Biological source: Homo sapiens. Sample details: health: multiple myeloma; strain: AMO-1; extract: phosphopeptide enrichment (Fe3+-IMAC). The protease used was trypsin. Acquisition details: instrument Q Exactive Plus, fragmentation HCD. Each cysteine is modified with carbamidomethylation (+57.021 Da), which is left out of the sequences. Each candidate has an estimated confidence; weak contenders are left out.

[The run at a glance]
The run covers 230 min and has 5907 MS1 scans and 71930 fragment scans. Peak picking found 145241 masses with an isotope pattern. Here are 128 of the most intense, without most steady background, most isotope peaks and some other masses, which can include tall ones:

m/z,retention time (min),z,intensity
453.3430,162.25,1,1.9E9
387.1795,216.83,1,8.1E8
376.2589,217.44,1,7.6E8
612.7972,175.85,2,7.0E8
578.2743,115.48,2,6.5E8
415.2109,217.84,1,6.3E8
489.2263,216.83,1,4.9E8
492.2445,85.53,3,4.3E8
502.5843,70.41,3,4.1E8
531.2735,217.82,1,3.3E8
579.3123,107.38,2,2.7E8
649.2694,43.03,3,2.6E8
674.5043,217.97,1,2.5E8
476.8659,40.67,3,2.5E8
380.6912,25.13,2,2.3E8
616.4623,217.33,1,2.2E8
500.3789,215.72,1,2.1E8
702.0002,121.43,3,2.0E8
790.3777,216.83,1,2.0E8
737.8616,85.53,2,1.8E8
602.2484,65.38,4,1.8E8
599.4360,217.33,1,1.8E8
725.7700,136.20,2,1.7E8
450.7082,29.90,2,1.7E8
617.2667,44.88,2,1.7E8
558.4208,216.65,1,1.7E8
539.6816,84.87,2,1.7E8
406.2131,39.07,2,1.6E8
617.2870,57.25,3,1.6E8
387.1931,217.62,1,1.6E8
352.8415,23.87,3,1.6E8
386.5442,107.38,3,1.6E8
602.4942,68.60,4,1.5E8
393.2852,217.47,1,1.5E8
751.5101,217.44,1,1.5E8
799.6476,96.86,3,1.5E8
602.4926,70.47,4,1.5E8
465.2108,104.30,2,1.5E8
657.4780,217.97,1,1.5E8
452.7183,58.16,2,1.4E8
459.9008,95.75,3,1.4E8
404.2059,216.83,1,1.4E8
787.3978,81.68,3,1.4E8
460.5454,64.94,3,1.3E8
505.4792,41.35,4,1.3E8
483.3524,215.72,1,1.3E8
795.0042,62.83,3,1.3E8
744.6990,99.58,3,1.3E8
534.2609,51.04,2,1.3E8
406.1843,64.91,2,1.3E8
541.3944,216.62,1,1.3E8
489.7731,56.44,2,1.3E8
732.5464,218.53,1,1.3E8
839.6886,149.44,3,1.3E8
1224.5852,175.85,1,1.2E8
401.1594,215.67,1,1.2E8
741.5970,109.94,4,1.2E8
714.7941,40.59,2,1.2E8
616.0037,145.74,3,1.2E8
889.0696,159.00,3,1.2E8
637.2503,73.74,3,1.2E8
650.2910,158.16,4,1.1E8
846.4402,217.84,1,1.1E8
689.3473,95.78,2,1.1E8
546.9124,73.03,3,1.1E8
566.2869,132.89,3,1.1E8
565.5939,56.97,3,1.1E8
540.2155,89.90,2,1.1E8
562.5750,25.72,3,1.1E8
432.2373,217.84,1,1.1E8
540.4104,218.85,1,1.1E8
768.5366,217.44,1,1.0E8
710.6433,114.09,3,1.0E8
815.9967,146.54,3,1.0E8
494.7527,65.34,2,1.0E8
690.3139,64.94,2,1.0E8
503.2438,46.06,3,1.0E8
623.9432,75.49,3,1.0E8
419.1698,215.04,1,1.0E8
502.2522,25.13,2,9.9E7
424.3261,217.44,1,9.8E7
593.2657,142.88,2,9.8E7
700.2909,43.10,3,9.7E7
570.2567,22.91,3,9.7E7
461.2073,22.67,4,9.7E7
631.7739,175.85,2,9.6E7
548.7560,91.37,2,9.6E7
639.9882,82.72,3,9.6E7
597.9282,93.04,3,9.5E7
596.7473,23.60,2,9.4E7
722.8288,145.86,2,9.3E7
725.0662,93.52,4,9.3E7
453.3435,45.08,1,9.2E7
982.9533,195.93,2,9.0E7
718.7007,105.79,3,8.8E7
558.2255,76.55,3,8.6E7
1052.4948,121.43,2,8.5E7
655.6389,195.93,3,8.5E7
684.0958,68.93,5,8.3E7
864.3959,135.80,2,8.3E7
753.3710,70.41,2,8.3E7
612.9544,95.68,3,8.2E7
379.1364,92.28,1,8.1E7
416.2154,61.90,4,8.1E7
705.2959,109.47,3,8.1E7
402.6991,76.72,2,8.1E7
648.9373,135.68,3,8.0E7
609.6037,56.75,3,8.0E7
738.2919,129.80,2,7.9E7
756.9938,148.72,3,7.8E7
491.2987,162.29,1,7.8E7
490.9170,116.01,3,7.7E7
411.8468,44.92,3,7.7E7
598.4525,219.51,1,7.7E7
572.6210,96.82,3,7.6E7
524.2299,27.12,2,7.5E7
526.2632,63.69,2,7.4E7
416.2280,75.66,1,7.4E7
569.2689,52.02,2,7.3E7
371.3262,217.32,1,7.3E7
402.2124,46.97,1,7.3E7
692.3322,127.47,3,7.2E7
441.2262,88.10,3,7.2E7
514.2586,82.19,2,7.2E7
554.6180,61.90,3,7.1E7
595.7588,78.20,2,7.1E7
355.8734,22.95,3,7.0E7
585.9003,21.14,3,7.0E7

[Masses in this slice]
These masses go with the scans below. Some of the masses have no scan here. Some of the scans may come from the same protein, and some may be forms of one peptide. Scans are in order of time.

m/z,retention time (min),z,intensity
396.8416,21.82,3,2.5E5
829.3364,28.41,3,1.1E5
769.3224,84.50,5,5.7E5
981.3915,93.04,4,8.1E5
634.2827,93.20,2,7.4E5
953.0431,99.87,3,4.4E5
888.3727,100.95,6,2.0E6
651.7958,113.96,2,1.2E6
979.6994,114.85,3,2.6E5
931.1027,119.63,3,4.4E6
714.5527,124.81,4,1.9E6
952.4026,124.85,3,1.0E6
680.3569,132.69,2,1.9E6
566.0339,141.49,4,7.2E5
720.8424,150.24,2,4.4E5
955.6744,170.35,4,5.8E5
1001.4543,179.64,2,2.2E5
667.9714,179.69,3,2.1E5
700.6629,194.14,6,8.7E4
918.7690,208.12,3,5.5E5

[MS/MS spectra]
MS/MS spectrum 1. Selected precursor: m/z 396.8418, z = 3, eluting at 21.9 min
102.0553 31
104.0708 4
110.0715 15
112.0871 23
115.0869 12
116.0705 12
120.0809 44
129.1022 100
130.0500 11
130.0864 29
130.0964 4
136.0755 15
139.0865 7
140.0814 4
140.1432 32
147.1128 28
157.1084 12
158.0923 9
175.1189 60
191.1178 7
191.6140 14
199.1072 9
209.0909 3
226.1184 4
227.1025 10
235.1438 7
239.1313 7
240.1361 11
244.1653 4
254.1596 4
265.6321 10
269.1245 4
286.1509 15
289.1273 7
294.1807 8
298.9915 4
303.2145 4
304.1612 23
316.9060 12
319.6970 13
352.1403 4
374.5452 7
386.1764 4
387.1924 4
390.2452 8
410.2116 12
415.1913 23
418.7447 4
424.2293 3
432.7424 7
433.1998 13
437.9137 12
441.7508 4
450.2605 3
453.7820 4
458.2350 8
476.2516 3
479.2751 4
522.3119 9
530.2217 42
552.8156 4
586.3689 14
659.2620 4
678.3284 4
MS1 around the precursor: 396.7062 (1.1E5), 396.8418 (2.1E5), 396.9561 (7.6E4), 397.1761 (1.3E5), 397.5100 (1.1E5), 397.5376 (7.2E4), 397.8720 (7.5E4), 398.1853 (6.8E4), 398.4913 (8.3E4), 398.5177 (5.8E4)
Proposed sequence: REEDEPEER (0.99)
Source protein: Heterogeneous nuclear ribonucleoprotein U-like protein 2 (HNRNPUL2, Q1KMD3)
Matched peaks:
102.0553 31 immonium E
104.0708 4 ?
110.0715 15 ?
112.0871 23 immonium R-NH3
115.0869 12 ?
116.0705 12 ?
120.0809 44 ?
129.1022 100 ?
130.0500 11 ?
130.0864 29 ?
130.0964 4 ?
136.0755 15 ?
139.0865 7 ?
140.0814 4 ?
140.1432 32 ?
147.1128 28 ?
157.1084 12 y1-H2O
158.0923 9 y1-NH3
175.1189 60 y1
191.1178 7 ?
191.6140 14 ?
199.1072 9 ?
209.0909 3 ?
226.1184 4 ?
227.1025 10 ?
235.1438 7 ?
239.1313 7 ?
240.1361 11 ?
244.1653 4 ?
254.1596 4 ?
265.6321 10 y4++
269.1245 4 b2-NH3
286.1509 15 b2
289.1273 7 ?
294.1807 8 ?
298.9915 4 ?
303.2145 4 ?
304.1612 23 y2
316.9060 12 ?
319.6970 13 ?
352.1403 4 ?
374.5452 7 ?
386.1764 4 ?
387.1924 4 ?
390.2452 8 ?
410.2116 12 ?
415.1913 23 b3
418.7447 4 ?
424.2293 3 ?
432.7424 7 ?
433.1998 13 y3
437.9137 12 ?
441.7508 4 ?
450.2605 3 ?
453.7820 4 ?
458.2350 8 ?
476.2516 3 ?
479.2751 4 ?
522.3119 9 ?
530.2217 42 b4
552.8156 4 ?
586.3689 14 ?
659.2620 4 b5
678.3284 4 ?

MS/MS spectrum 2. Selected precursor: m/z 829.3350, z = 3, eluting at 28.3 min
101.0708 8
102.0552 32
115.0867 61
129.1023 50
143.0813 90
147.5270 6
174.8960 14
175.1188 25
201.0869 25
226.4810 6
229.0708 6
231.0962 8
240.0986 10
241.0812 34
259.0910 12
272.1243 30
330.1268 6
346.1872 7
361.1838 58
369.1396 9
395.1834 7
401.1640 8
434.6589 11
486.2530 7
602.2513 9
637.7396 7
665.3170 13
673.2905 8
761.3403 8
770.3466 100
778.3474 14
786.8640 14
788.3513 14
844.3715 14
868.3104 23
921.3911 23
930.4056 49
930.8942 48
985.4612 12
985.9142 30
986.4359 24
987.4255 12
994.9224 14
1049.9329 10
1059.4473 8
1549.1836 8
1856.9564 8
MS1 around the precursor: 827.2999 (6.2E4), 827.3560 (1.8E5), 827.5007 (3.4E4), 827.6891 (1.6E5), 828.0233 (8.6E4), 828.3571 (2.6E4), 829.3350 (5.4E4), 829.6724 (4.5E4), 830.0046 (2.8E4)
Proposed sequence: AAEEQGDDQDSEKSKPAGS[Phospho]DGER (0.99)
Source protein: Heterogeneous nuclear ribonucleoprotein U-like protein 2 (HNRNPUL2, Q1KMD3)
Matched peaks:
101.0708 8 immonium Q
102.0552 32 immonium E
115.0867 61 a2
129.1023 50 ?
143.0813 90 b2
147.5270 6 ?
174.8960 14 ?
175.1188 25 y1
201.0869 25 int. AE
226.4810 6 ?
229.0708 6 ?
231.0962 8 int. EE-CO
240.0986 10 ?
241.0812 34 int. EE-H2O
259.0910 12 int. EE
272.1243 30 b3
330.1268 6 int. AEE
346.1872 7 ?
361.1838 58 y3
369.1396 9 ?
395.1834 7 ?
401.1640 8 b4
434.6589 11 y8++
486.2530 7 ?
602.2513 9 y6-H3PO4
637.7396 7 ?
665.3170 13 y13-H3PO4++
673.2905 8 y7-H3PO4
761.3403 8 ?
770.3466 100 y8-H3PO4
778.3474 14 ?
786.8640 14 y15-H3PO4++
788.3513 14 ?
844.3715 14 y16-H3PO4++
868.3104 23 y8
921.3911 23 ?
930.4056 49 y18-H3PO4++
930.8942 48 ?
985.4612 12 y10-H3PO4
985.9142 30 ?
986.4359 24 ?
987.4255 12 ?
994.9224 14 ?
1049.9329 10 ?
1059.4473 8 ?
1549.1836 8 ?
1856.9564 8 ?

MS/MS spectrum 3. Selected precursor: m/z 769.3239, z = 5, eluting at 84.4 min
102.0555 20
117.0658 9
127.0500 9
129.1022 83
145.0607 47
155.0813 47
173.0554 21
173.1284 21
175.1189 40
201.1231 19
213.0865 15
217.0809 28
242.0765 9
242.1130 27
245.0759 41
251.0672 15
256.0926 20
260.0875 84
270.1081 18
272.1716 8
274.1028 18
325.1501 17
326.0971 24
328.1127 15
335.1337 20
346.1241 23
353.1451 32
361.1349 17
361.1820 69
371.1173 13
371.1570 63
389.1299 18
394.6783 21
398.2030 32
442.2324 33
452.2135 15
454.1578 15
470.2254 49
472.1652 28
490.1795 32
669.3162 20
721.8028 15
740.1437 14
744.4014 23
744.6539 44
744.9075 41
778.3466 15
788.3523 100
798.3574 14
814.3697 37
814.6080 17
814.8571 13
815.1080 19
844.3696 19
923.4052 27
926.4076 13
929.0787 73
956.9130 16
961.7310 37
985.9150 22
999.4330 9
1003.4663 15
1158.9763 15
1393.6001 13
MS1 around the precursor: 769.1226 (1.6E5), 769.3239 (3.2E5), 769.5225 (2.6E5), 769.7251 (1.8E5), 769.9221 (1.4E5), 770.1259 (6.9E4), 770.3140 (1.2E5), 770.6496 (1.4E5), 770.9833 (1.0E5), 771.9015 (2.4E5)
Proposed sequence: SGDETPGSEVPGDKAAEEQGDDQDS[Phospho]EKSKPAGSDGER via the M+1 peak (0.55); SGDETPGS[Phospho]EVPGDKAAEEQGDDQDSEKSKPAGSDGER via the M+1 peak (0.25)
Source protein: Heterogeneous nuclear ribonucleoprotein U-like protein 2 (HNRNPUL2, Q1KMD3)
Matched peaks, assuming the first:
102.0555 20 immonium E
117.0658 9 a2
127.0500 9 b2-H2O
129.1022 83 ?
145.0607 47 b2
155.0813 47 ?
173.0554 21 ?
173.1284 21 ?
175.1189 40 y1
201.1231 19 ?
213.0865 15 ?
217.0809 28 ?
242.0765 9 b3-H2O
242.1130 27 int. PGS
245.0759 41 ?
251.0672 15 ?
256.0926 20 int. GSE-H2O
260.0875 84 b3
270.1081 18 int. PGD
272.1716 8 ?
274.1028 18 int. GSE
325.1501 17 ?
326.0971 24 ?
328.1127 15 int. DET-H2O
335.1337 20 ?
346.1241 23 int. DET
353.1451 32 ?
361.1349 17 a4
361.1820 69 y3
371.1173 13 b4-H2O
371.1570 63 int. PGSE
389.1299 18 b4
394.6783 21 y8++
398.2030 32 int. PGDK
442.2324 33 ?
452.2135 15 ?
454.1578 15 ?
470.2254 49 int. PGSEV
472.1652 28 b5-H2O
490.1795 32 b5
669.3162 20 ?
721.8028 15 ?
740.1437 14 ?
744.4014 23 ?
744.6539 44 ?
744.9075 41 ?
778.3466 15 ?
788.3523 100 y8
798.3574 14 ?
814.3697 37 b17++
814.6080 17 ?
814.8571 13 ?
815.1080 19 ?
844.3696 19 y16-H3PO4++
923.4052 27 ?
926.4076 13 ?
929.0787 73 ?
956.9130 16 ?
961.7310 37 y27+++
985.9150 22 ?
999.4330 9 ?
1003.4663 15 y10
1158.9763 15 y22-H3PO4++
1393.6001 13 ?

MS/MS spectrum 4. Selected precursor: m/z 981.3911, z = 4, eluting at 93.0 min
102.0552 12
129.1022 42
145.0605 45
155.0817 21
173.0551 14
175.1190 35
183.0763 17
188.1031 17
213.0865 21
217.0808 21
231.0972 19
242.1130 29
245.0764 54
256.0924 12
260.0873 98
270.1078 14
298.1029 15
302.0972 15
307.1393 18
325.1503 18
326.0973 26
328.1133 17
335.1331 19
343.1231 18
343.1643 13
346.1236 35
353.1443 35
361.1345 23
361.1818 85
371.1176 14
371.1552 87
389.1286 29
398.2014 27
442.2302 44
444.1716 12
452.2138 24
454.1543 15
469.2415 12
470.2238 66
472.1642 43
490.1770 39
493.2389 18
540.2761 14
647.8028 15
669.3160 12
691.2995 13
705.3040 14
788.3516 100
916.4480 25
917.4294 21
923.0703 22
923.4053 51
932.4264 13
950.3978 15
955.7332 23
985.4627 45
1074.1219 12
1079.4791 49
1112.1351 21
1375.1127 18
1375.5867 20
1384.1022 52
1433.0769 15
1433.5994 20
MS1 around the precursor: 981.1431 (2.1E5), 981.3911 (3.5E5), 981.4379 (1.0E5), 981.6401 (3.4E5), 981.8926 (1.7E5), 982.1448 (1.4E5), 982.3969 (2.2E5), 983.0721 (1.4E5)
Proposed sequence: SGDETPGSEVPGDKAAEEQGDDQDS[Phospho]EKS[Phospho]KPAGSDGER via the M+1 peak (0.80); SGDETPGS[Phospho]EVPGDKAAEEQGDDQDSEKS[Phospho]KPAGSDGER via the M+1 peak (0.05)
Source protein: Heterogeneous nuclear ribonucleoprotein U-like protein 2 (HNRNPUL2, Q1KMD3)
Matched peaks, assuming the first:
102.0552 12 immonium E
129.1022 42 ?
145.0605 45 b2
155.0817 21 ?
173.0551 14 ?
175.1190 35 y1
183.0763 17 ?
188.1031 17 ?
213.0865 21 ?
217.0808 21 ?
231.0972 19 ?
242.1130 29 int. PGS
245.0764 54 ?
256.0924 12 ?
260.0873 98 b3
270.1078 14 int. PGD
298.1029 15 ?
302.0972 15 int. GDE
307.1393 18 ?
325.1503 18 ?
326.0973 26 ?
328.1133 17 int. DET-H2O
335.1331 19 ?
343.1231 18 ?
343.1643 13 ?
346.1236 35 int. DET
353.1443 35 ?
361.1345 23 a4
361.1818 85 y3
371.1176 14 b4-H2O
371.1552 87 int. PGSE
389.1286 29 b4
398.2014 27 int. PGDK
442.2302 44 ?
444.1716 12 int. EEQG
452.2138 24 ?
454.1543 15 ?
469.2415 12 int. PGDKA
470.2238 66 int. PGSEV
472.1642 43 b5-H2O
490.1770 39 b5
493.2389 18 y10-H3PO4++
540.2761 14 int. PGDKAA
647.8028 15 ?
669.3160 12 ?
691.2995 13 y7
705.3040 14 ?
788.3516 100 y8
916.4480 25 y9
917.4294 21 ?
923.0703 22 ?
923.4053 51 ?
932.4264 13 ?
950.3978 15 ?
955.7332 23 ?
985.4627 45 y10-H3PO4
1074.1219 12 ?
1079.4791 49 ?
1112.1351 21 ?
1375.1127 18 ?
1375.5867 20 ?
1384.1022 52 ?
1433.0769 15 ?
1433.5994 20 ?

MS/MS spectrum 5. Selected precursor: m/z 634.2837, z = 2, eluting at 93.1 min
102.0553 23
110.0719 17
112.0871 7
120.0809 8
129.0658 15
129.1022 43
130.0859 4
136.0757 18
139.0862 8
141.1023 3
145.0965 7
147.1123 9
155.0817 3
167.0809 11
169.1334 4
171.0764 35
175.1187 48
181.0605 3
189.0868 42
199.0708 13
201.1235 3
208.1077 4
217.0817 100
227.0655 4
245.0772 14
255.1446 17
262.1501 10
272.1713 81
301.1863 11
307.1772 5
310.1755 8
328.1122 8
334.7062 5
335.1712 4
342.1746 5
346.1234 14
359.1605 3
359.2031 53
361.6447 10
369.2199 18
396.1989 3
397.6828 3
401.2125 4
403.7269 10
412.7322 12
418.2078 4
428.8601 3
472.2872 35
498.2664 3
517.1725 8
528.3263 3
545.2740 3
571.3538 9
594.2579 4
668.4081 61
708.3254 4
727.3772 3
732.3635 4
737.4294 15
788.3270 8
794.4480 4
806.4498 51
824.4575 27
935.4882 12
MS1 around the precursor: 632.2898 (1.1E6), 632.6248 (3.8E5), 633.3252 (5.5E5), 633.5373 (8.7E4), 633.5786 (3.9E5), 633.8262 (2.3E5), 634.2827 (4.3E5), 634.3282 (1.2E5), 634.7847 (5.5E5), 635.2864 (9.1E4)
Proposed sequence: TDESS[Phospho]PVLSPR (0.99)
Source protein: Centrosomal protein POC5 (POC5, Q8NA72)
Matched peaks:
102.0553 23 immonium E
110.0719 17 ?
112.0871 7 immonium R-NH3
120.0809 8 ?
129.0658 15 ?
129.1022 43 ?
130.0859 4 ?
136.0757 18 ?
139.0862 8 ?
141.1023 3 ?
145.0965 7 ?
147.1123 9 ?
155.0817 3 ?
167.0809 11 ?
169.1334 4 ?
171.0764 35 ?
175.1187 48 y1
181.0605 3 ?
189.0868 42 a2
199.0708 13 b2-H2O
201.1235 3 int. LS
208.1077 4 ?
217.0817 100 b2
227.0655 4 int. DE-H2O
245.0772 14 int. DE
255.1446 17 y2-NH3
262.1501 10 ?
272.1713 81 y2
301.1863 11 ?
307.1772 5 ?
310.1755 8 ?
328.1122 8 b3-H2O
334.7062 5 y6++
335.1712 4 ?
342.1746 5 y3-NH3
346.1234 14 b3
359.1605 3 ?
359.2031 53 y3
361.6447 10 ?
369.2199 18 y7-H3PO4++
396.1989 3 ?
397.6828 3 ?
401.2125 4 ?
403.7269 10 ?
412.7322 12 y8-H3PO4++
418.2078 4 y7++
428.8601 3 ?
472.2872 35 y4
498.2664 3 ?
517.1725 8 ?
528.3263 3 ?
545.2740 3 ?
571.3538 9 y5
594.2579 4 ?
668.4081 61 y6
708.3254 4 ?
727.3772 3 ?
732.3635 4 ?
737.4294 15 y7-H3PO4
788.3270 8 ?
794.4480 4 ?
806.4498 51 ?
824.4575 27 y8-H3PO4
935.4882 12 ?

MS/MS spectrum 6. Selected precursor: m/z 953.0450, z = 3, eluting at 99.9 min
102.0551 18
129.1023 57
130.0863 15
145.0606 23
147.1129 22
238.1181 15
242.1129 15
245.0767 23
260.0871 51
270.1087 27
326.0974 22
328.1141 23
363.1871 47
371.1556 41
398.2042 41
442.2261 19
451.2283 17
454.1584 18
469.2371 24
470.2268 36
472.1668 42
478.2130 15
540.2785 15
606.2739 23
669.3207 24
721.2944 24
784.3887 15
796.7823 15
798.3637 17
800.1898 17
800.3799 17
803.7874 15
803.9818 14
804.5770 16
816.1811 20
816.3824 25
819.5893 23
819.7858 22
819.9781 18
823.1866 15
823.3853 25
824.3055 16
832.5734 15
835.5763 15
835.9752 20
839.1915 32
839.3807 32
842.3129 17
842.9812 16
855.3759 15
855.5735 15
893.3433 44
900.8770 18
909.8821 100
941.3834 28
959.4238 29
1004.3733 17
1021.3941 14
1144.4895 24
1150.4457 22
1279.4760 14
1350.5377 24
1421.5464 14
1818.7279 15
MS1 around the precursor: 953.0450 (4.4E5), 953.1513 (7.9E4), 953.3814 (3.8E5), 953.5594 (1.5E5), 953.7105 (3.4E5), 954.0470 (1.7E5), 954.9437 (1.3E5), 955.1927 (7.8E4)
Proposed sequence: SGDET[Phospho]PGSEVPGDKAAEEQGDDQDSEK (0.98)
Source protein: Heterogeneous nuclear ribonucleoprotein U-like protein 2 (HNRNPUL2, Q1KMD3)
Matched peaks:
102.0551 18 immonium E
129.1023 57 y1-H2O
130.0863 15 y1-NH3
145.0606 23 b2
147.1129 22 y1
238.1181 15 ?
242.1129 15 int. PGS
245.0767 23 int. DE
260.0871 51 b3
270.1087 27 int. PGD
326.0974 22 ?
328.1141 23 ?
363.1871 47 y3
371.1556 41 int. PGSE
398.2042 41 int. PGDK
442.2261 19 ?
451.2283 17 ?
454.1584 18 ?
469.2371 24 int. PGDKA
470.2268 36 int. PGSEV
472.1668 42 b5-H3PO4
478.2130 15 y4
540.2785 15 int. PGDKAA
606.2739 23 y5
669.3207 24 ?
721.2944 24 y6
784.3887 15 ?
796.7823 15 ?
798.3637 17 ?
800.1898 17 ?
800.3799 17 ?
803.7874 15 ?
803.9818 14 ?
804.5770 16 ?
816.1811 20 ?
816.3824 25 ?
819.5893 23 ?
819.7858 22 ?
819.9781 18 ?
823.1866 15 ?
823.3853 25 ?
824.3055 16 ?
832.5734 15 ?
835.5763 15 ?
835.9752 20 ?
839.1915 32 ?
839.3807 32 ?
842.3129 17 b9-H3PO4
842.9812 16 ?
855.3759 15 ?
855.5735 15 ?
893.3433 44 y8
900.8770 18 y17-H2O++
909.8821 100 y17++
941.3834 28 b10-H3PO4
959.4238 29 y18++
1004.3733 17 y9-NH3
1021.3941 14 y9
1144.4895 24 y22++
1150.4457 22 y10
1279.4760 14 y11
1350.5377 24 y12
1421.5464 14 y13
1818.7279 15 y17

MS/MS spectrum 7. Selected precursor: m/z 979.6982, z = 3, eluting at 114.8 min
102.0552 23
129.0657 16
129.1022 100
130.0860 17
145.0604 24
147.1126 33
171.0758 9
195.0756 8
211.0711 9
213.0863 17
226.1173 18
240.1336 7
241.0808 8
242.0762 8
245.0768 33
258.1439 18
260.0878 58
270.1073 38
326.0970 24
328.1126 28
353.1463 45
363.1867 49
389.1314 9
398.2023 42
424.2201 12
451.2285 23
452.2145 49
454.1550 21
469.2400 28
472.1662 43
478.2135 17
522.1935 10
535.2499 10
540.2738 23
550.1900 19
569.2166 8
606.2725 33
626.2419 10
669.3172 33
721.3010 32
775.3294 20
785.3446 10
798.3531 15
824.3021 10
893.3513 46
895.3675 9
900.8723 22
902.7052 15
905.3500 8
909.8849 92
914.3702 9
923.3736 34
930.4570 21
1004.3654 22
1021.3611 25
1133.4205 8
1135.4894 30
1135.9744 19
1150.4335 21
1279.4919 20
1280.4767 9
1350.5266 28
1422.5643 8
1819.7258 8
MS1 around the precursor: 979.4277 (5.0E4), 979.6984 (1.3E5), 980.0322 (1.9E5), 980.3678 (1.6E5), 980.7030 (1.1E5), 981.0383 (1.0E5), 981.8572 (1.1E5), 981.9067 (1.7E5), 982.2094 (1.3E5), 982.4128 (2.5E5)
Relative to scan 6, the neutral mass is about 79.96 Da heavier. Shared peaks include that scan's y3, y4, y5, y6, y8, y11, y12 and y17++.
Proposed sequence: SGDET[Phospho]PGS[Phospho]EVPGDKAAEEQGDDQDSEK (0.99)
Source protein: Heterogeneous nuclear ribonucleoprotein U-like protein 2 (HNRNPUL2, Q1KMD3)
Matched peaks:
102.0552 23 immonium E
129.0657 16 ?
129.1022 100 y1-H2O
130.0860 17 y1-NH3
145.0604 24 b2
147.1126 33 y1
171.0758 9 ?
195.0756 8 ?
211.0711 9 ?
213.0863 17 ?
226.1173 18 ?
240.1336 7 ?
241.0808 8 ?
242.0762 8 b3-H2O
245.0768 33 int. DE
258.1439 18 y2-H2O
260.0878 58 b3
270.1073 38 int. PGD
326.0970 24 ?
328.1126 28 ?
353.1463 45 ?
363.1867 49 y3
389.1314 9 b4
398.2023 42 int. PGDK
424.2201 12 ?
451.2285 23 ?
452.2145 49 ?
454.1550 21 ?
469.2400 28 int. PGDKA
472.1662 43 b5-H3PO4
478.2135 17 y4
522.1935 10 ?
535.2499 10 ?
540.2738 23 int. PGDKAA
550.1900 19 int. PGS[Phospho]EV
569.2166 8 b6-H3PO4
606.2725 33 y5
626.2419 10 b7-H3PO4
669.3172 33 ?
721.3010 32 y6
775.3294 20 y14++
785.3446 10 ?
798.3531 15 ?
824.3021 10 ?
893.3513 46 y8
895.3675 9 ?
900.8723 22 y17-H2O++
902.7052 15 ?
905.3500 8 ?
909.8849 92 y17++
914.3702 9 ?
923.3736 34 ?
930.4570 21 ?
1004.3654 22 ?
1021.3611 25 ?
1133.4205 8 y10-NH3
1135.4894 30 y22-H3PO4++
1135.9744 19 ?
1150.4335 21 ?
1279.4919 20 y11
1280.4767 9 ?
1350.5266 28 y12
1422.5643 8 ?
1819.7258 8 ?

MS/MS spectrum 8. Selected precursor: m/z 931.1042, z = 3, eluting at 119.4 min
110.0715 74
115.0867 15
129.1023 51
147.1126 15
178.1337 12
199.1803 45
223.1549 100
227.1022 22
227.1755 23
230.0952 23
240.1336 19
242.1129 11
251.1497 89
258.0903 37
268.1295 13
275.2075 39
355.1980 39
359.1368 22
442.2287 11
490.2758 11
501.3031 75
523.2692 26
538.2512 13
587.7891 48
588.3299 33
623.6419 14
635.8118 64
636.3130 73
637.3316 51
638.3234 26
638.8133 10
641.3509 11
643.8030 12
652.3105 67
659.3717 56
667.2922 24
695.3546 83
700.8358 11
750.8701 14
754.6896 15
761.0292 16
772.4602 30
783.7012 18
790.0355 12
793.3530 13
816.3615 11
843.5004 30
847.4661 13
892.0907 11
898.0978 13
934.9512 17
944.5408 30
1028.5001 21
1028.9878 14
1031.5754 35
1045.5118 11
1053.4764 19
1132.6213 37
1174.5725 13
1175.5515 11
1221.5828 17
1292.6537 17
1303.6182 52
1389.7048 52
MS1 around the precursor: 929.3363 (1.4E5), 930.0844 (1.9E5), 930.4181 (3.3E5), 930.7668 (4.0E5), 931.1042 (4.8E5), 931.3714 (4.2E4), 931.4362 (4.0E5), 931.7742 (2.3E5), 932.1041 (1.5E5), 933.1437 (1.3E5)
Proposed sequence: AFPGPRARDYNPYPYSDAINTYDK (0.35)
Matched peaks:
110.0715 74 ?
115.0867 15 ?
129.1023 51 y1-H2O
147.1126 15 y1
178.1337 12 ?
199.1803 45 ?
223.1549 100 ?
227.1022 22 ?
227.1755 23 ?
230.0952 23 ?
240.1336 19 ?
242.1129 11 ?
251.1497 89 ?
258.0903 37 ?
268.1295 13 ?
275.2075 39 ?
355.1980 39 ?
359.1368 22 ?
442.2287 11 ?
490.2758 11 ?
501.3031 75 ?
523.2692 26 ?
538.2512 13 ?
587.7891 48 ?
588.3299 33 ?
623.6419 14 ?
635.8118 64 ?
636.3130 73 ?
637.3316 51 ?
638.3234 26 ?
638.8133 10 ?
641.3509 11 ?
643.8030 12 y11++
652.3105 67 ?
659.3717 56 ?
667.2922 24 ?
695.3546 83 ?
700.8358 11 ?
750.8701 14 ?
754.6896 15 ?
761.0292 16 ?
772.4602 30 ?
783.7012 18 ?
790.0355 12 ?
793.3530 13 ?
816.3615 11 ?
843.5004 30 ?
847.4661 13 ?
892.0907 11 ?
898.0978 13 ?
934.9512 17 ?
944.5408 30 ?
1028.5001 21 ?
1028.9878 14 ?
1031.5754 35 ?
1045.5118 11 ?
1053.4764 19 ?
1132.6213 37 ?
1174.5725 13 ?
1175.5515 11 b21-NH3++
1221.5828 17 ?
1292.6537 17 ?
1303.6182 52 ?
1389.7048 52 ?

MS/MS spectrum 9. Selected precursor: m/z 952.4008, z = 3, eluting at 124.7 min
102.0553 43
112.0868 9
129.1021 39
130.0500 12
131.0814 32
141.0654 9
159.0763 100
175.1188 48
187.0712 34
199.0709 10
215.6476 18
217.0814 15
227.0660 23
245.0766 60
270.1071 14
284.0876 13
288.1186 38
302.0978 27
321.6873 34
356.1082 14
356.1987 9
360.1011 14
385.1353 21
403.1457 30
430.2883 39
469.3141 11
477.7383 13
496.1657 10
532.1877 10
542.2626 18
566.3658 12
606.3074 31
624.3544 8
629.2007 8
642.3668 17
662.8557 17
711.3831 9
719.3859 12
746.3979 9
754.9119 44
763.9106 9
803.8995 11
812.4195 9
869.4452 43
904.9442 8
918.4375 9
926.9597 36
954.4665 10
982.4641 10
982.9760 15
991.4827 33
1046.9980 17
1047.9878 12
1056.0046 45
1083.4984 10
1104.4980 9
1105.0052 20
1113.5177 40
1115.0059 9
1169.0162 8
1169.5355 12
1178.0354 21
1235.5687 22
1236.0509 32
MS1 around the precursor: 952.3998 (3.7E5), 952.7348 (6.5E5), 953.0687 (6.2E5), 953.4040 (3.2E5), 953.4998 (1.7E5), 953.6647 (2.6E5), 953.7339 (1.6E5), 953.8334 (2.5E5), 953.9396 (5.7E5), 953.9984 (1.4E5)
Proposed sequence: TGEDEDEEDNDALLKENES[Phospho]PDVRR (0.99)
Source protein: THO complex subunit 1 (THOC1, Q96FV9)
Matched peaks:
102.0553 43 immonium E
112.0868 9 immonium R-NH3
129.1021 39 ?
130.0500 12 ?
131.0814 32 a2
141.0654 9 b2-H2O
159.0763 100 b2
175.1188 48 y1
187.0712 34 int. GE
199.0709 10 ?
215.6476 18 y3++
217.0814 15 int. ED-CO
227.0660 23 int. ED-H2O
245.0766 60 int. ED
270.1071 14 b3-H2O
284.0876 13 int. GED-H2O
288.1186 38 b3
302.0978 27 int. GED
321.6873 34 y5++
356.1082 14 ?
356.1987 9 y6-H3PO4++
360.1011 14 int. DED
385.1353 21 b4-H2O
403.1457 30 b4
430.2883 39 y3
469.3141 11 ?
477.7383 13 y8-H3PO4++
496.1657 10 ?
532.1877 10 b5
542.2626 18 y9-H3PO4++
566.3658 12 ?
606.3074 31 y10-H3PO4++
624.3544 8 y5-H2O
629.2007 8 b6-H2O
642.3668 17 y5
662.8557 17 y11-H3PO4++
711.3831 9 y6-H3PO4
719.3859 12 ?
746.3979 9 ?
754.9119 44 y13-H3PO4++
763.9106 9 ?
803.8995 11 y13++
812.4195 9 y14-H3PO4++
869.4452 43 y15-H3PO4++
904.9442 8 ?
918.4375 9 y15++
926.9597 36 y16-H3PO4++
954.4665 10 y8-H3PO4
982.4641 10 ?
982.9760 15 ?
991.4827 33 y17-H3PO4++
1046.9980 17 ?
1047.9878 12 ?
1056.0046 45 y18-H3PO4++
1083.4984 10 ?
1104.4980 9 ?
1105.0052 20 ?
1113.5177 40 y19-H3PO4++
1115.0059 9 ?
1169.0162 8 ?
1169.5355 12 ?
1178.0354 21 y20-H3PO4++
1235.5687 22 ?
1236.0509 32 ?

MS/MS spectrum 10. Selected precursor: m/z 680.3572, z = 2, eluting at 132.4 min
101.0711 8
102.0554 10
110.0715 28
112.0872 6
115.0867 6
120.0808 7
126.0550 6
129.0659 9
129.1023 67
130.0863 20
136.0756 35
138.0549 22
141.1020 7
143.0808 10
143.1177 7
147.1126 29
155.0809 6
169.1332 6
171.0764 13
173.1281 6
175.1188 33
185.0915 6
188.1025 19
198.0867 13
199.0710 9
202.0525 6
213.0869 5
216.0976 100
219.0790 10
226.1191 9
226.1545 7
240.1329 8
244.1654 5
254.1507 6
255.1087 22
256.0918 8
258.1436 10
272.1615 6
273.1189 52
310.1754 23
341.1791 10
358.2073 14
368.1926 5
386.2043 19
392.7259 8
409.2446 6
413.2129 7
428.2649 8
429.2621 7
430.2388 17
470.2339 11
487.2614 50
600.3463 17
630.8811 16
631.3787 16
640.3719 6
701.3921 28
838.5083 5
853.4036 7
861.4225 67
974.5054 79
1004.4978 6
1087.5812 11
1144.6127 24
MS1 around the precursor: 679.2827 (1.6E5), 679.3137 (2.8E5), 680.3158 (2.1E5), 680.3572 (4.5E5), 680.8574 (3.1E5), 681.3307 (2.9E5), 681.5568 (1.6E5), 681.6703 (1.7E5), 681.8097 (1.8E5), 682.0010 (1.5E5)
Proposed sequence: NTGIICTIGPASR (0.99)
Source protein: Pyruvate kinase PKM (PKM, P14618)
Matched peaks:
101.0711 8 ?
102.0554 10 ?
110.0715 28 ?
112.0872 6 immonium R-NH3
115.0867 6 ?
120.0808 7 ?
126.0550 6 ?
129.0659 9 ?
129.1023 67 ?
130.0863 20 ?
136.0756 35 ?
138.0549 22 ?
141.1020 7 ?
143.0808 10 ?
143.1177 7 ?
147.1126 29 ?
155.0809 6 int. GP
169.1332 6 ?
171.0764 13 ?
173.1281 6 ?
175.1188 33 y1
185.0915 6 ?
188.1025 19 a2
198.0867 13 b2-H2O
199.0710 9 b2-NH3
202.0525 6 ?
213.0869 5 ?
216.0976 100 b2
219.0790 10 ?
226.1191 9 int. GPA
226.1545 7 ?
240.1329 8 ?
244.1654 5 ?
254.1507 6 int. TGI-H2O
255.1087 22 b3-H2O
256.0918 8 b3-NH3
258.1436 10 ?
272.1615 6 int. TGI
273.1189 52 b3
310.1754 23 ?
341.1791 10 ?
358.2073 14 a4
368.1926 5 b4-H2O
386.2043 19 b4
392.7259 8 ?
409.2446 6 ?
413.2129 7 y4-NH3
428.2649 8 ?
429.2621 7 ?
430.2388 17 y4
470.2339 11 y5-NH3
487.2614 50 y5
600.3463 17 y6
630.8811 16 ?
631.3787 16 ?
640.3719 6 ?
701.3921 28 y7
838.5083 5 ?
853.4036 7 ?
861.4225 67 y8
974.5054 79 y9
1004.4978 6 ?
1087.5812 11 y10
1144.6127 24 y11

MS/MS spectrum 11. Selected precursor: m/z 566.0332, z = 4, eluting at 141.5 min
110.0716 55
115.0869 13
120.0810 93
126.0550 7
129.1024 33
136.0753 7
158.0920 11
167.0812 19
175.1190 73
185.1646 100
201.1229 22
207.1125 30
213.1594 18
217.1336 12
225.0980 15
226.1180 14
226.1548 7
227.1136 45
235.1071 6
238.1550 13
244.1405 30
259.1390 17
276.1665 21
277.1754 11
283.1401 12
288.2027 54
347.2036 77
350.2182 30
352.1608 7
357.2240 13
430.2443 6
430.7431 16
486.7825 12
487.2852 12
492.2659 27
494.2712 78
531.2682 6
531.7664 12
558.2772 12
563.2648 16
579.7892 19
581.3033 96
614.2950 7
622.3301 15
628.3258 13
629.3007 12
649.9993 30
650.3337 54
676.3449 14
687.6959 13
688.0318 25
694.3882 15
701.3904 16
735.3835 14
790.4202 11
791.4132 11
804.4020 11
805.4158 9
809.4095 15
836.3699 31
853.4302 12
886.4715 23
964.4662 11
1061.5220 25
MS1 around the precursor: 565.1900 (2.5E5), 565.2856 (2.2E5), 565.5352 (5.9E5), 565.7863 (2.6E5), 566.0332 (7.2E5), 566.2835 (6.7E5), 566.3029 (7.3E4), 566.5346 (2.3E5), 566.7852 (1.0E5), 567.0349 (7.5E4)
Proposed sequence: LVHSGPGKGS[Phospho]PQAGVDLSFATR (0.75); LVHS[Phospho]GPGKGSPQAGVDLSFATR (0.10)
Source protein: Beta-1-syntrophin (SNTB1, Q13884)
Matched peaks, assuming the first:
110.0716 55 immonium H
115.0869 13 ?
120.0810 93 immonium F
126.0550 7 ?
129.1024 33 ?
136.0753 7 ?
158.0920 11 y1-NH3
167.0812 19 ?
175.1190 73 y1
185.1646 100 a2
201.1229 22 int. LS
207.1125 30 int. SF-CO
213.1594 18 b2
217.1336 12 ?
225.0980 15 int. HS
226.1180 14 int. PQ
226.1548 7 ?
227.1136 45 ?
235.1071 6 int. SF
238.1550 13 ?
244.1405 30 ?
259.1390 17 y2-NH3
276.1665 21 y2
277.1754 11 ?
283.1401 12 ?
288.2027 54 ?
347.2036 77 y3
350.2182 30 b3
352.1608 7 ?
357.2240 13 ?
430.2443 6 ?
430.7431 16 ?
486.7825 12 ?
487.2852 12 ?
492.2659 27 ?
494.2712 78 b5
531.2682 6 ?
531.7664 12 ?
558.2772 12 ?
563.2648 16 ?
579.7892 19 ?
581.3033 96 y5
614.2950 7 ?
622.3301 15 y12-H2O++
628.3258 13 b14-H3PO4++
629.3007 12 ?
649.9993 30 ?
650.3337 54 ?
676.3449 14 ?
687.6959 13 ?
688.0318 25 ?
694.3882 15 y6
701.3904 16 ?
735.3835 14 b16-H3PO4++
790.4202 11 ?
791.4132 11 ?
804.4020 11 ?
805.4158 9 ?
809.4095 15 y7
836.3699 31 ?
853.4302 12 ?
886.4715 23 ?
964.4662 11 ?
1061.5220 25 ?

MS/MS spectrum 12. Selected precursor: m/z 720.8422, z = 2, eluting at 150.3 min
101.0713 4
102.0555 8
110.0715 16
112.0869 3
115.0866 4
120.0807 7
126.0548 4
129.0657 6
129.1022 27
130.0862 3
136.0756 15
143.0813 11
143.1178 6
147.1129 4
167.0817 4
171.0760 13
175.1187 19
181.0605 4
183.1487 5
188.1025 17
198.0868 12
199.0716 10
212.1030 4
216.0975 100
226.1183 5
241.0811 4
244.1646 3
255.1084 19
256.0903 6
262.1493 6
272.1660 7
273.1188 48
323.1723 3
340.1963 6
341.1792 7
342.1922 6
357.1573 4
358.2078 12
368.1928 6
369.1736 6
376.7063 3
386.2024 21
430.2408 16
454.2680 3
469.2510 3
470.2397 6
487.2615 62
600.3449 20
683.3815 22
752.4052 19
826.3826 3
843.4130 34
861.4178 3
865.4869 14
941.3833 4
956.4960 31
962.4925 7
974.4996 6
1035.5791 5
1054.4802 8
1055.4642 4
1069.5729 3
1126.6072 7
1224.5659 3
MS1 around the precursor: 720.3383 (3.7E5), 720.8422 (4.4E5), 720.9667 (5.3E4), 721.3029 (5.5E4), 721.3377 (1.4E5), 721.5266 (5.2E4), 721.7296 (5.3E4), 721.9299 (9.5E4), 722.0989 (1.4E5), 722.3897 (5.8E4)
Proposed sequence: NTGIICT[Phospho]IGPASR via the M+1 peak (0.99)
Source protein: Pyruvate kinase PKM (PKM, P14618)
Matched peaks:
101.0713 4 ?
102.0555 8 ?
110.0715 16 ?
112.0869 3 immonium R-NH3
115.0866 4 ?
120.0807 7 ?
126.0548 4 ?
129.0657 6 ?
129.1022 27 ?
130.0862 3 ?
136.0756 15 ?
143.0813 11 ?
143.1178 6 ?
147.1129 4 ?
167.0817 4 ?
171.0760 13 ?
175.1187 19 y1
181.0605 4 ?
183.1487 5 ?
188.1025 17 a2
198.0868 12 b2-H2O
199.0716 10 b2-NH3
212.1030 4 ?
216.0975 100 b2
226.1183 5 int. GPA
241.0811 4 ?
244.1646 3 ?
255.1084 19 b3-H2O
256.0903 6 b3-NH3
262.1493 6 y2
272.1660 7 ?
273.1188 48 b3
323.1723 3 ?
340.1963 6 ?
341.1792 7 ?
342.1922 6 y7-H3PO4++
357.1573 4 ?
358.2078 12 a4
368.1928 6 b4-H2O
369.1736 6 b4-NH3
376.7063 3 ?
386.2024 21 b4
430.2408 16 y4
454.2680 3 ?
469.2510 3 y5-H2O
470.2397 6 y5-NH3
487.2615 62 y5
600.3449 20 y6
683.3815 22 y7-H3PO4
752.4052 19 ?
826.3826 3 ?
843.4130 34 y8-H3PO4
861.4178 3 ?
865.4869 14 ?
941.3833 4 y8
956.4960 31 y9-H3PO4
962.4925 7 ?
974.4996 6 ?
1035.5791 5 ?
1054.4802 8 y9
1055.4642 4 ?
1069.5729 3 y10-H3PO4
1126.6072 7 y11-H3PO4
1224.5659 3 ?

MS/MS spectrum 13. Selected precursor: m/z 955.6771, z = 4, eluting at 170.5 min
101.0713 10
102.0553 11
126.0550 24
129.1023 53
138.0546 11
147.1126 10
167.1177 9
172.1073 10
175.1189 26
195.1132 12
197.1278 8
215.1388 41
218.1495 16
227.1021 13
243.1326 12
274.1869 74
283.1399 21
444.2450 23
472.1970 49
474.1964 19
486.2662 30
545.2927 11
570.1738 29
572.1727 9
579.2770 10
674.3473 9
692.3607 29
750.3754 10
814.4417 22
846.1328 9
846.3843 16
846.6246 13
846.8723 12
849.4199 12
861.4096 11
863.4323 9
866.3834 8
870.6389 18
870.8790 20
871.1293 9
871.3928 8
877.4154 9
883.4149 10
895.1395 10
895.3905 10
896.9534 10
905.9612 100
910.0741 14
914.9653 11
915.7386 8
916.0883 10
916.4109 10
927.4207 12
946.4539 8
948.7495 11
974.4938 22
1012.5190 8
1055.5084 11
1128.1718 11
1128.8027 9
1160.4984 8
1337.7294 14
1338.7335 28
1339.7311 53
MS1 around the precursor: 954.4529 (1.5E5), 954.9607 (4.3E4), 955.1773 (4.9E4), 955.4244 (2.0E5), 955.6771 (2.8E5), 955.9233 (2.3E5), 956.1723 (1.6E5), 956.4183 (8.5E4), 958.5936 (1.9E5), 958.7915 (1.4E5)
Proposed sequence: ELPPPSEEIKTGEDEDEEDNDALLKENES[Phospho]PDVR via the M+1 peak (0.85)
Source protein: THO complex subunit 1 (THOC1, Q96FV9)
Matched peaks:
101.0713 10 ?
102.0553 11 a1
126.0550 24 ?
129.1023 53 ?
138.0546 11 ?
147.1126 10 ?
167.1177 9 ?
172.1073 10 ?
175.1189 26 y1
195.1132 12 y3++
197.1278 8 ?
215.1388 41 a2
218.1495 16 ?
227.1021 13 ?
243.1326 12 b2
274.1869 74 y2
283.1399 21 ?
444.2450 23 ?
472.1970 49 ?
474.1964 19 ?
486.2662 30 y4
545.2927 11 ?
570.1738 29 ?
572.1727 9 ?
579.2770 10 ?
674.3473 9 ?
692.3607 29 ?
750.3754 10 ?
814.4417 22 ?
846.1328 9 ?
846.3843 16 ?
846.6246 13 ?
846.8723 12 ?
849.4199 12 ?
861.4096 11 ?
863.4323 9 ?
866.3834 8 ?
870.6389 18 ?
870.8790 20 ?
871.1293 9 ?
871.3928 8 ?
877.4154 9 ?
883.4149 10 ?
895.1395 10 ?
895.3905 10 ?
896.9534 10 ?
905.9612 100 ?
910.0741 14 ?
914.9653 11 ?
915.7386 8 ?
916.0883 10 ?
916.4109 10 ?
927.4207 12 y8-H3PO4
946.4539 8 ?
948.7495 11 ?
974.4938 22 ?
1012.5190 8 ?
1055.5084 11 y9-H3PO4
1128.1718 11 ?
1128.8027 9 ?
1160.4984 8 y30+++
1337.7294 14 ?
1338.7335 28 ?
1339.7311 53 ?

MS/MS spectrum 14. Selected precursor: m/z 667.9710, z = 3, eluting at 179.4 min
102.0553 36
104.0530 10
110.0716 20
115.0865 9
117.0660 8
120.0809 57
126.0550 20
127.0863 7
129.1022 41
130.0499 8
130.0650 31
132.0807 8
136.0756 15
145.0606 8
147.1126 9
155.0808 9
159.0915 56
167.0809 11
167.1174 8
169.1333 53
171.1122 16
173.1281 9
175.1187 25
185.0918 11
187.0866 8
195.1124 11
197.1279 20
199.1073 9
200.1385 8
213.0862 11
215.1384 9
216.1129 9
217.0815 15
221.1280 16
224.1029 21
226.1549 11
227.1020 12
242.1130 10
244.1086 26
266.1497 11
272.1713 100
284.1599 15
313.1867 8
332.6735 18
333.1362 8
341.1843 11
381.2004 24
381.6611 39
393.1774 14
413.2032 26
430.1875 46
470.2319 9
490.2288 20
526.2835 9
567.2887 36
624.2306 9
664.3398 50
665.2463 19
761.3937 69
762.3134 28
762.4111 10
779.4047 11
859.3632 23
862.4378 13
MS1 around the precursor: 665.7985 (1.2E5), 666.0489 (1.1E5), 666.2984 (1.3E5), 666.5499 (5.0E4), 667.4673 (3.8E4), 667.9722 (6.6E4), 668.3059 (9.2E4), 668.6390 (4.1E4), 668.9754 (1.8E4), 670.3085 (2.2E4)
Proposed sequence: GSPVSEIGWETPPPES[Phospho]PR (0.99)
Source protein: Beta-1-syntrophin (SNTB1, Q13884)
Matched peaks:
102.0553 36 immonium E
104.0530 10 ?
110.0716 20 ?
115.0865 9 ?
117.0660 8 a2
120.0809 57 ?
126.0550 20 ?
127.0863 7 ?
129.1022 41 ?
130.0499 8 ?
130.0650 31 ?
132.0807 8 ?
136.0756 15 ?
145.0606 8 b2
147.1126 9 ?
155.0808 9 ?
159.0915 56 immonium W
167.0809 11 int. SP-H2O
167.1174 8 int. PP-CO
169.1333 53 int. PV-CO
171.1122 16 int. IG
173.1281 9 ?
175.1187 25 y1
185.0918 11 int. SP
187.0866 8 ?
195.1124 11 int. PP
197.1279 20 int. PV
199.1073 9 int. TP
200.1385 8 ?
213.0862 11 ?
215.1384 9 ?
216.1129 9 int. GW-CO
217.0815 15 int. SE
221.1280 16 ?
224.1029 21 b3-H2O
226.1549 11 ?
227.1020 12 int. PE
242.1130 10 b3
244.1086 26 int. GW
266.1497 11 int. SPV-H2O
272.1713 100 y2
284.1599 15 int. SPV
313.1867 8 a4
332.6735 18 y6-H3PO4++
333.1362 8 y5++
341.1843 11 b4
381.2004 24 y7-H3PO4++
381.6611 39 y6++
393.1774 14 ?
413.2032 26 int. PVSE
430.1875 46 y7++
470.2319 9 y4-H3PO4
490.2288 20 ?
526.2835 9 int. PVSEI
567.2887 36 y5-H3PO4
624.2306 9 ?
664.3398 50 y6-H3PO4
665.2463 19 ?
761.3937 69 y7-H3PO4
762.3134 28 y6
762.4111 10 ?
779.4047 11 ?
859.3632 23 y7
862.4378 13 y8-H3PO4

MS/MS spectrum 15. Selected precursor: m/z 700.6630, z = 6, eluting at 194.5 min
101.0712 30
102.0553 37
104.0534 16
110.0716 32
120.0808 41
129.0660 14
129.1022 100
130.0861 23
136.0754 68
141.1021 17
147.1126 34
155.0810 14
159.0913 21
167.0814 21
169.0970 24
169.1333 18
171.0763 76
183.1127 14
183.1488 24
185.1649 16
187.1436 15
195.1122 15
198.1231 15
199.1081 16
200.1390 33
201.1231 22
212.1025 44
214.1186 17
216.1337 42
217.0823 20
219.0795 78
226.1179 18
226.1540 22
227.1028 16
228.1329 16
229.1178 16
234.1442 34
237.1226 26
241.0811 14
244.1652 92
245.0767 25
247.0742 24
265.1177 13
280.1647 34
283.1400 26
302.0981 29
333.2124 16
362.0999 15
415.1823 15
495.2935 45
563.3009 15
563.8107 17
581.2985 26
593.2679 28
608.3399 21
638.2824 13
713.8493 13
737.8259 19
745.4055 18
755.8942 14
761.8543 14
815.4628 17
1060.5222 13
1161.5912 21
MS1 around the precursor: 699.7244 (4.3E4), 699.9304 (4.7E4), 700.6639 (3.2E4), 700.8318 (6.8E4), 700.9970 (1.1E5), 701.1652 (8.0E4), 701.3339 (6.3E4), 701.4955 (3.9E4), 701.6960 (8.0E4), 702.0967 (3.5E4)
Proposed sequence: S[Phospho]KSPLPPEEEAKDEEEDQTLVNLDTYTSDLHFQVSK (0.50); SKS[Phospho]PLPPEEEAKDEEEDQTLVNLDTYTSDLHFQVSK (0.35)
Source protein: Heterogeneous nuclear ribonucleoprotein U-like protein 2 (HNRNPUL2, Q1KMD3)
Matched peaks, assuming the first:
101.0712 30 immonium Q
102.0553 37 immonium E
104.0534 16 ?
110.0716 32 immonium H
120.0808 41 immonium F
129.0660 14 ?
129.1022 100 y1-H2O
130.0861 23 y1-NH3
136.0754 68 immonium Y
141.1021 17 ?
147.1126 34 y1
155.0810 14 ?
159.0913 21 ?
167.0814 21 ?
169.0970 24 ?
169.1333 18 ?
171.0763 76 ?
183.1127 14 ?
183.1488 24 ?
185.1649 16 ?
187.1436 15 ?
195.1122 15 ?
198.1231 15 b2-H3PO4
199.1081 16 ?
200.1390 33 ?
201.1231 22 ?
212.1025 44 ?
214.1186 17 ?
216.1337 42 y2-H2O
217.0823 20 ?
219.0795 78 ?
226.1179 18 ?
226.1540 22 ?
227.1028 16 ?
228.1329 16 ?
229.1178 16 ?
234.1442 34 y2
237.1226 26 ?
241.0811 14 ?
244.1652 92 ?
245.0767 25 ?
247.0742 24 ?
265.1177 13 ?
280.1647 34 ?
283.1400 26 ?
302.0981 29 ?
333.2124 16 y3
362.0999 15 ?
415.1823 15 ?
495.2935 45 b5-H3PO4
563.3009 15 ?
563.8107 17 ?
581.2985 26 y10++
593.2679 28 b5
608.3399 21 y5
638.2824 13 ?
713.8493 13 ?
737.8259 19 ?
745.4055 18 y6
755.8942 14 ?
761.8543 14 y13-H2O++
815.4628 17 ?
1060.5222 13 ?
1161.5912 21 y10

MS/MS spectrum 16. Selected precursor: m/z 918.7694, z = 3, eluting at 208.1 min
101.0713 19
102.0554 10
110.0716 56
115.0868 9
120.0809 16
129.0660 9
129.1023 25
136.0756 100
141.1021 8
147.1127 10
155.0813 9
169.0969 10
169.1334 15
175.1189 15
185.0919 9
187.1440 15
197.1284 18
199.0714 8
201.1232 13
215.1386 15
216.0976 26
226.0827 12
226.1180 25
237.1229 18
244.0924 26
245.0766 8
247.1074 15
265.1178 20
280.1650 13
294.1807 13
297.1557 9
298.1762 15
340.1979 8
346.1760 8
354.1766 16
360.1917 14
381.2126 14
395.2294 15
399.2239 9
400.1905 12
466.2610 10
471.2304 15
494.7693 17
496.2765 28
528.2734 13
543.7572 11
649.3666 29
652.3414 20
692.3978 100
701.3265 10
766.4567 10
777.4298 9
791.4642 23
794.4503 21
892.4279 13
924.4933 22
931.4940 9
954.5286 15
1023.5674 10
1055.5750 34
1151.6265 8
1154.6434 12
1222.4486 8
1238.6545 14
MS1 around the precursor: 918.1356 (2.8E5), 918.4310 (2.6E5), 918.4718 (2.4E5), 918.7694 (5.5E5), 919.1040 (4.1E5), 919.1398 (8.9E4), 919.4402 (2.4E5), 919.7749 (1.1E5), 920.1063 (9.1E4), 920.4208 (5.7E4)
Proposed sequence: no reliable match

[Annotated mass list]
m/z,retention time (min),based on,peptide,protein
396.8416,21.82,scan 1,REEDEPEER,HNRNPUL2
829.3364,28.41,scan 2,AAEEQGDDQDSEKSKPAGS[Phospho]DGER,HNRNPUL2
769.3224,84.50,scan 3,SGDETPGSEVPGDKAAEEQGDDQDS[Phospho]EKSKPAGSDGER via the M+1 peak (site uncertain),HNRNPUL2
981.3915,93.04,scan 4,SGDETPGSEVPGDKAAEEQGDDQDS[Phospho]EKS[Phospho]KPAGSDGER via the M+1 peak (site uncertain),HNRNPUL2
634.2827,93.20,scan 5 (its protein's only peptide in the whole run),TDESS[Phospho]PVLSPR,POC5 (rests on one peptide)
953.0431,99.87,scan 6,SGDET[Phospho]PGSEVPGDKAAEEQGDDQDSEK,HNRNPUL2
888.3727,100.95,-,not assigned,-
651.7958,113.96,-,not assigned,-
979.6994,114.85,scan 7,SGDET[Phospho]PGS[Phospho]EVPGDKAAEEQGDDQDSEK,HNRNPUL2
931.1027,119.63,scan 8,AFPGPRARDYNPYPYSDAINTYDK (only a guess),-
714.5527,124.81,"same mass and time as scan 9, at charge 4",TGEDEDEEDNDALLKENES[Phospho]PDVRR,THOC1
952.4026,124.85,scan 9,TGEDEDEEDNDALLKENES[Phospho]PDVRR,THOC1
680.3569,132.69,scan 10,NTGIICTIGPASR,PKM
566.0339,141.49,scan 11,LVHSGPGKGS[Phospho]PQAGVDLSFATR (site uncertain),SNTB1
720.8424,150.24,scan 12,NTGIICT[Phospho]IGPASR via the M+1 peak,PKM
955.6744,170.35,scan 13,ELPPPSEEIKTGEDEDEEDNDALLKENES[Phospho]PDVR via the M+1 peak,THOC1
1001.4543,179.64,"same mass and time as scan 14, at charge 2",GSPVSEIGWETPPPES[Phospho]PR,SNTB1
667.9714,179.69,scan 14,GSPVSEIGWETPPPES[Phospho]PR,SNTB1
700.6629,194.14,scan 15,S[Phospho]KSPLPPEEEAKDEEEDQTLVNLDTYTSDLHFQVSK (site uncertain),HNRNPUL2
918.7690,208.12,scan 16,not assigned,-

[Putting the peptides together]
- Scans 1, 2, 3, 4, 6, 7 and 15: 5 peptides of Heterogeneous nuclear ribonucleoprotein U-like protein 2 (HNRNPUL2, Q1KMD3). These scans cover residues 152-197 and 226-261 of its 747 residues.
- Scans 9 and 13: 2 peptides of THO complex subunit 1 (THOC1, Q96FV9). These scans cover residues 532-565 of its 657 residues.
- Scans 11 and 14: 2 peptides of Beta-1-syntrophin (SNTB1, Q13884). These scans cover residues 204-221 and 380-401 of its 538 residues.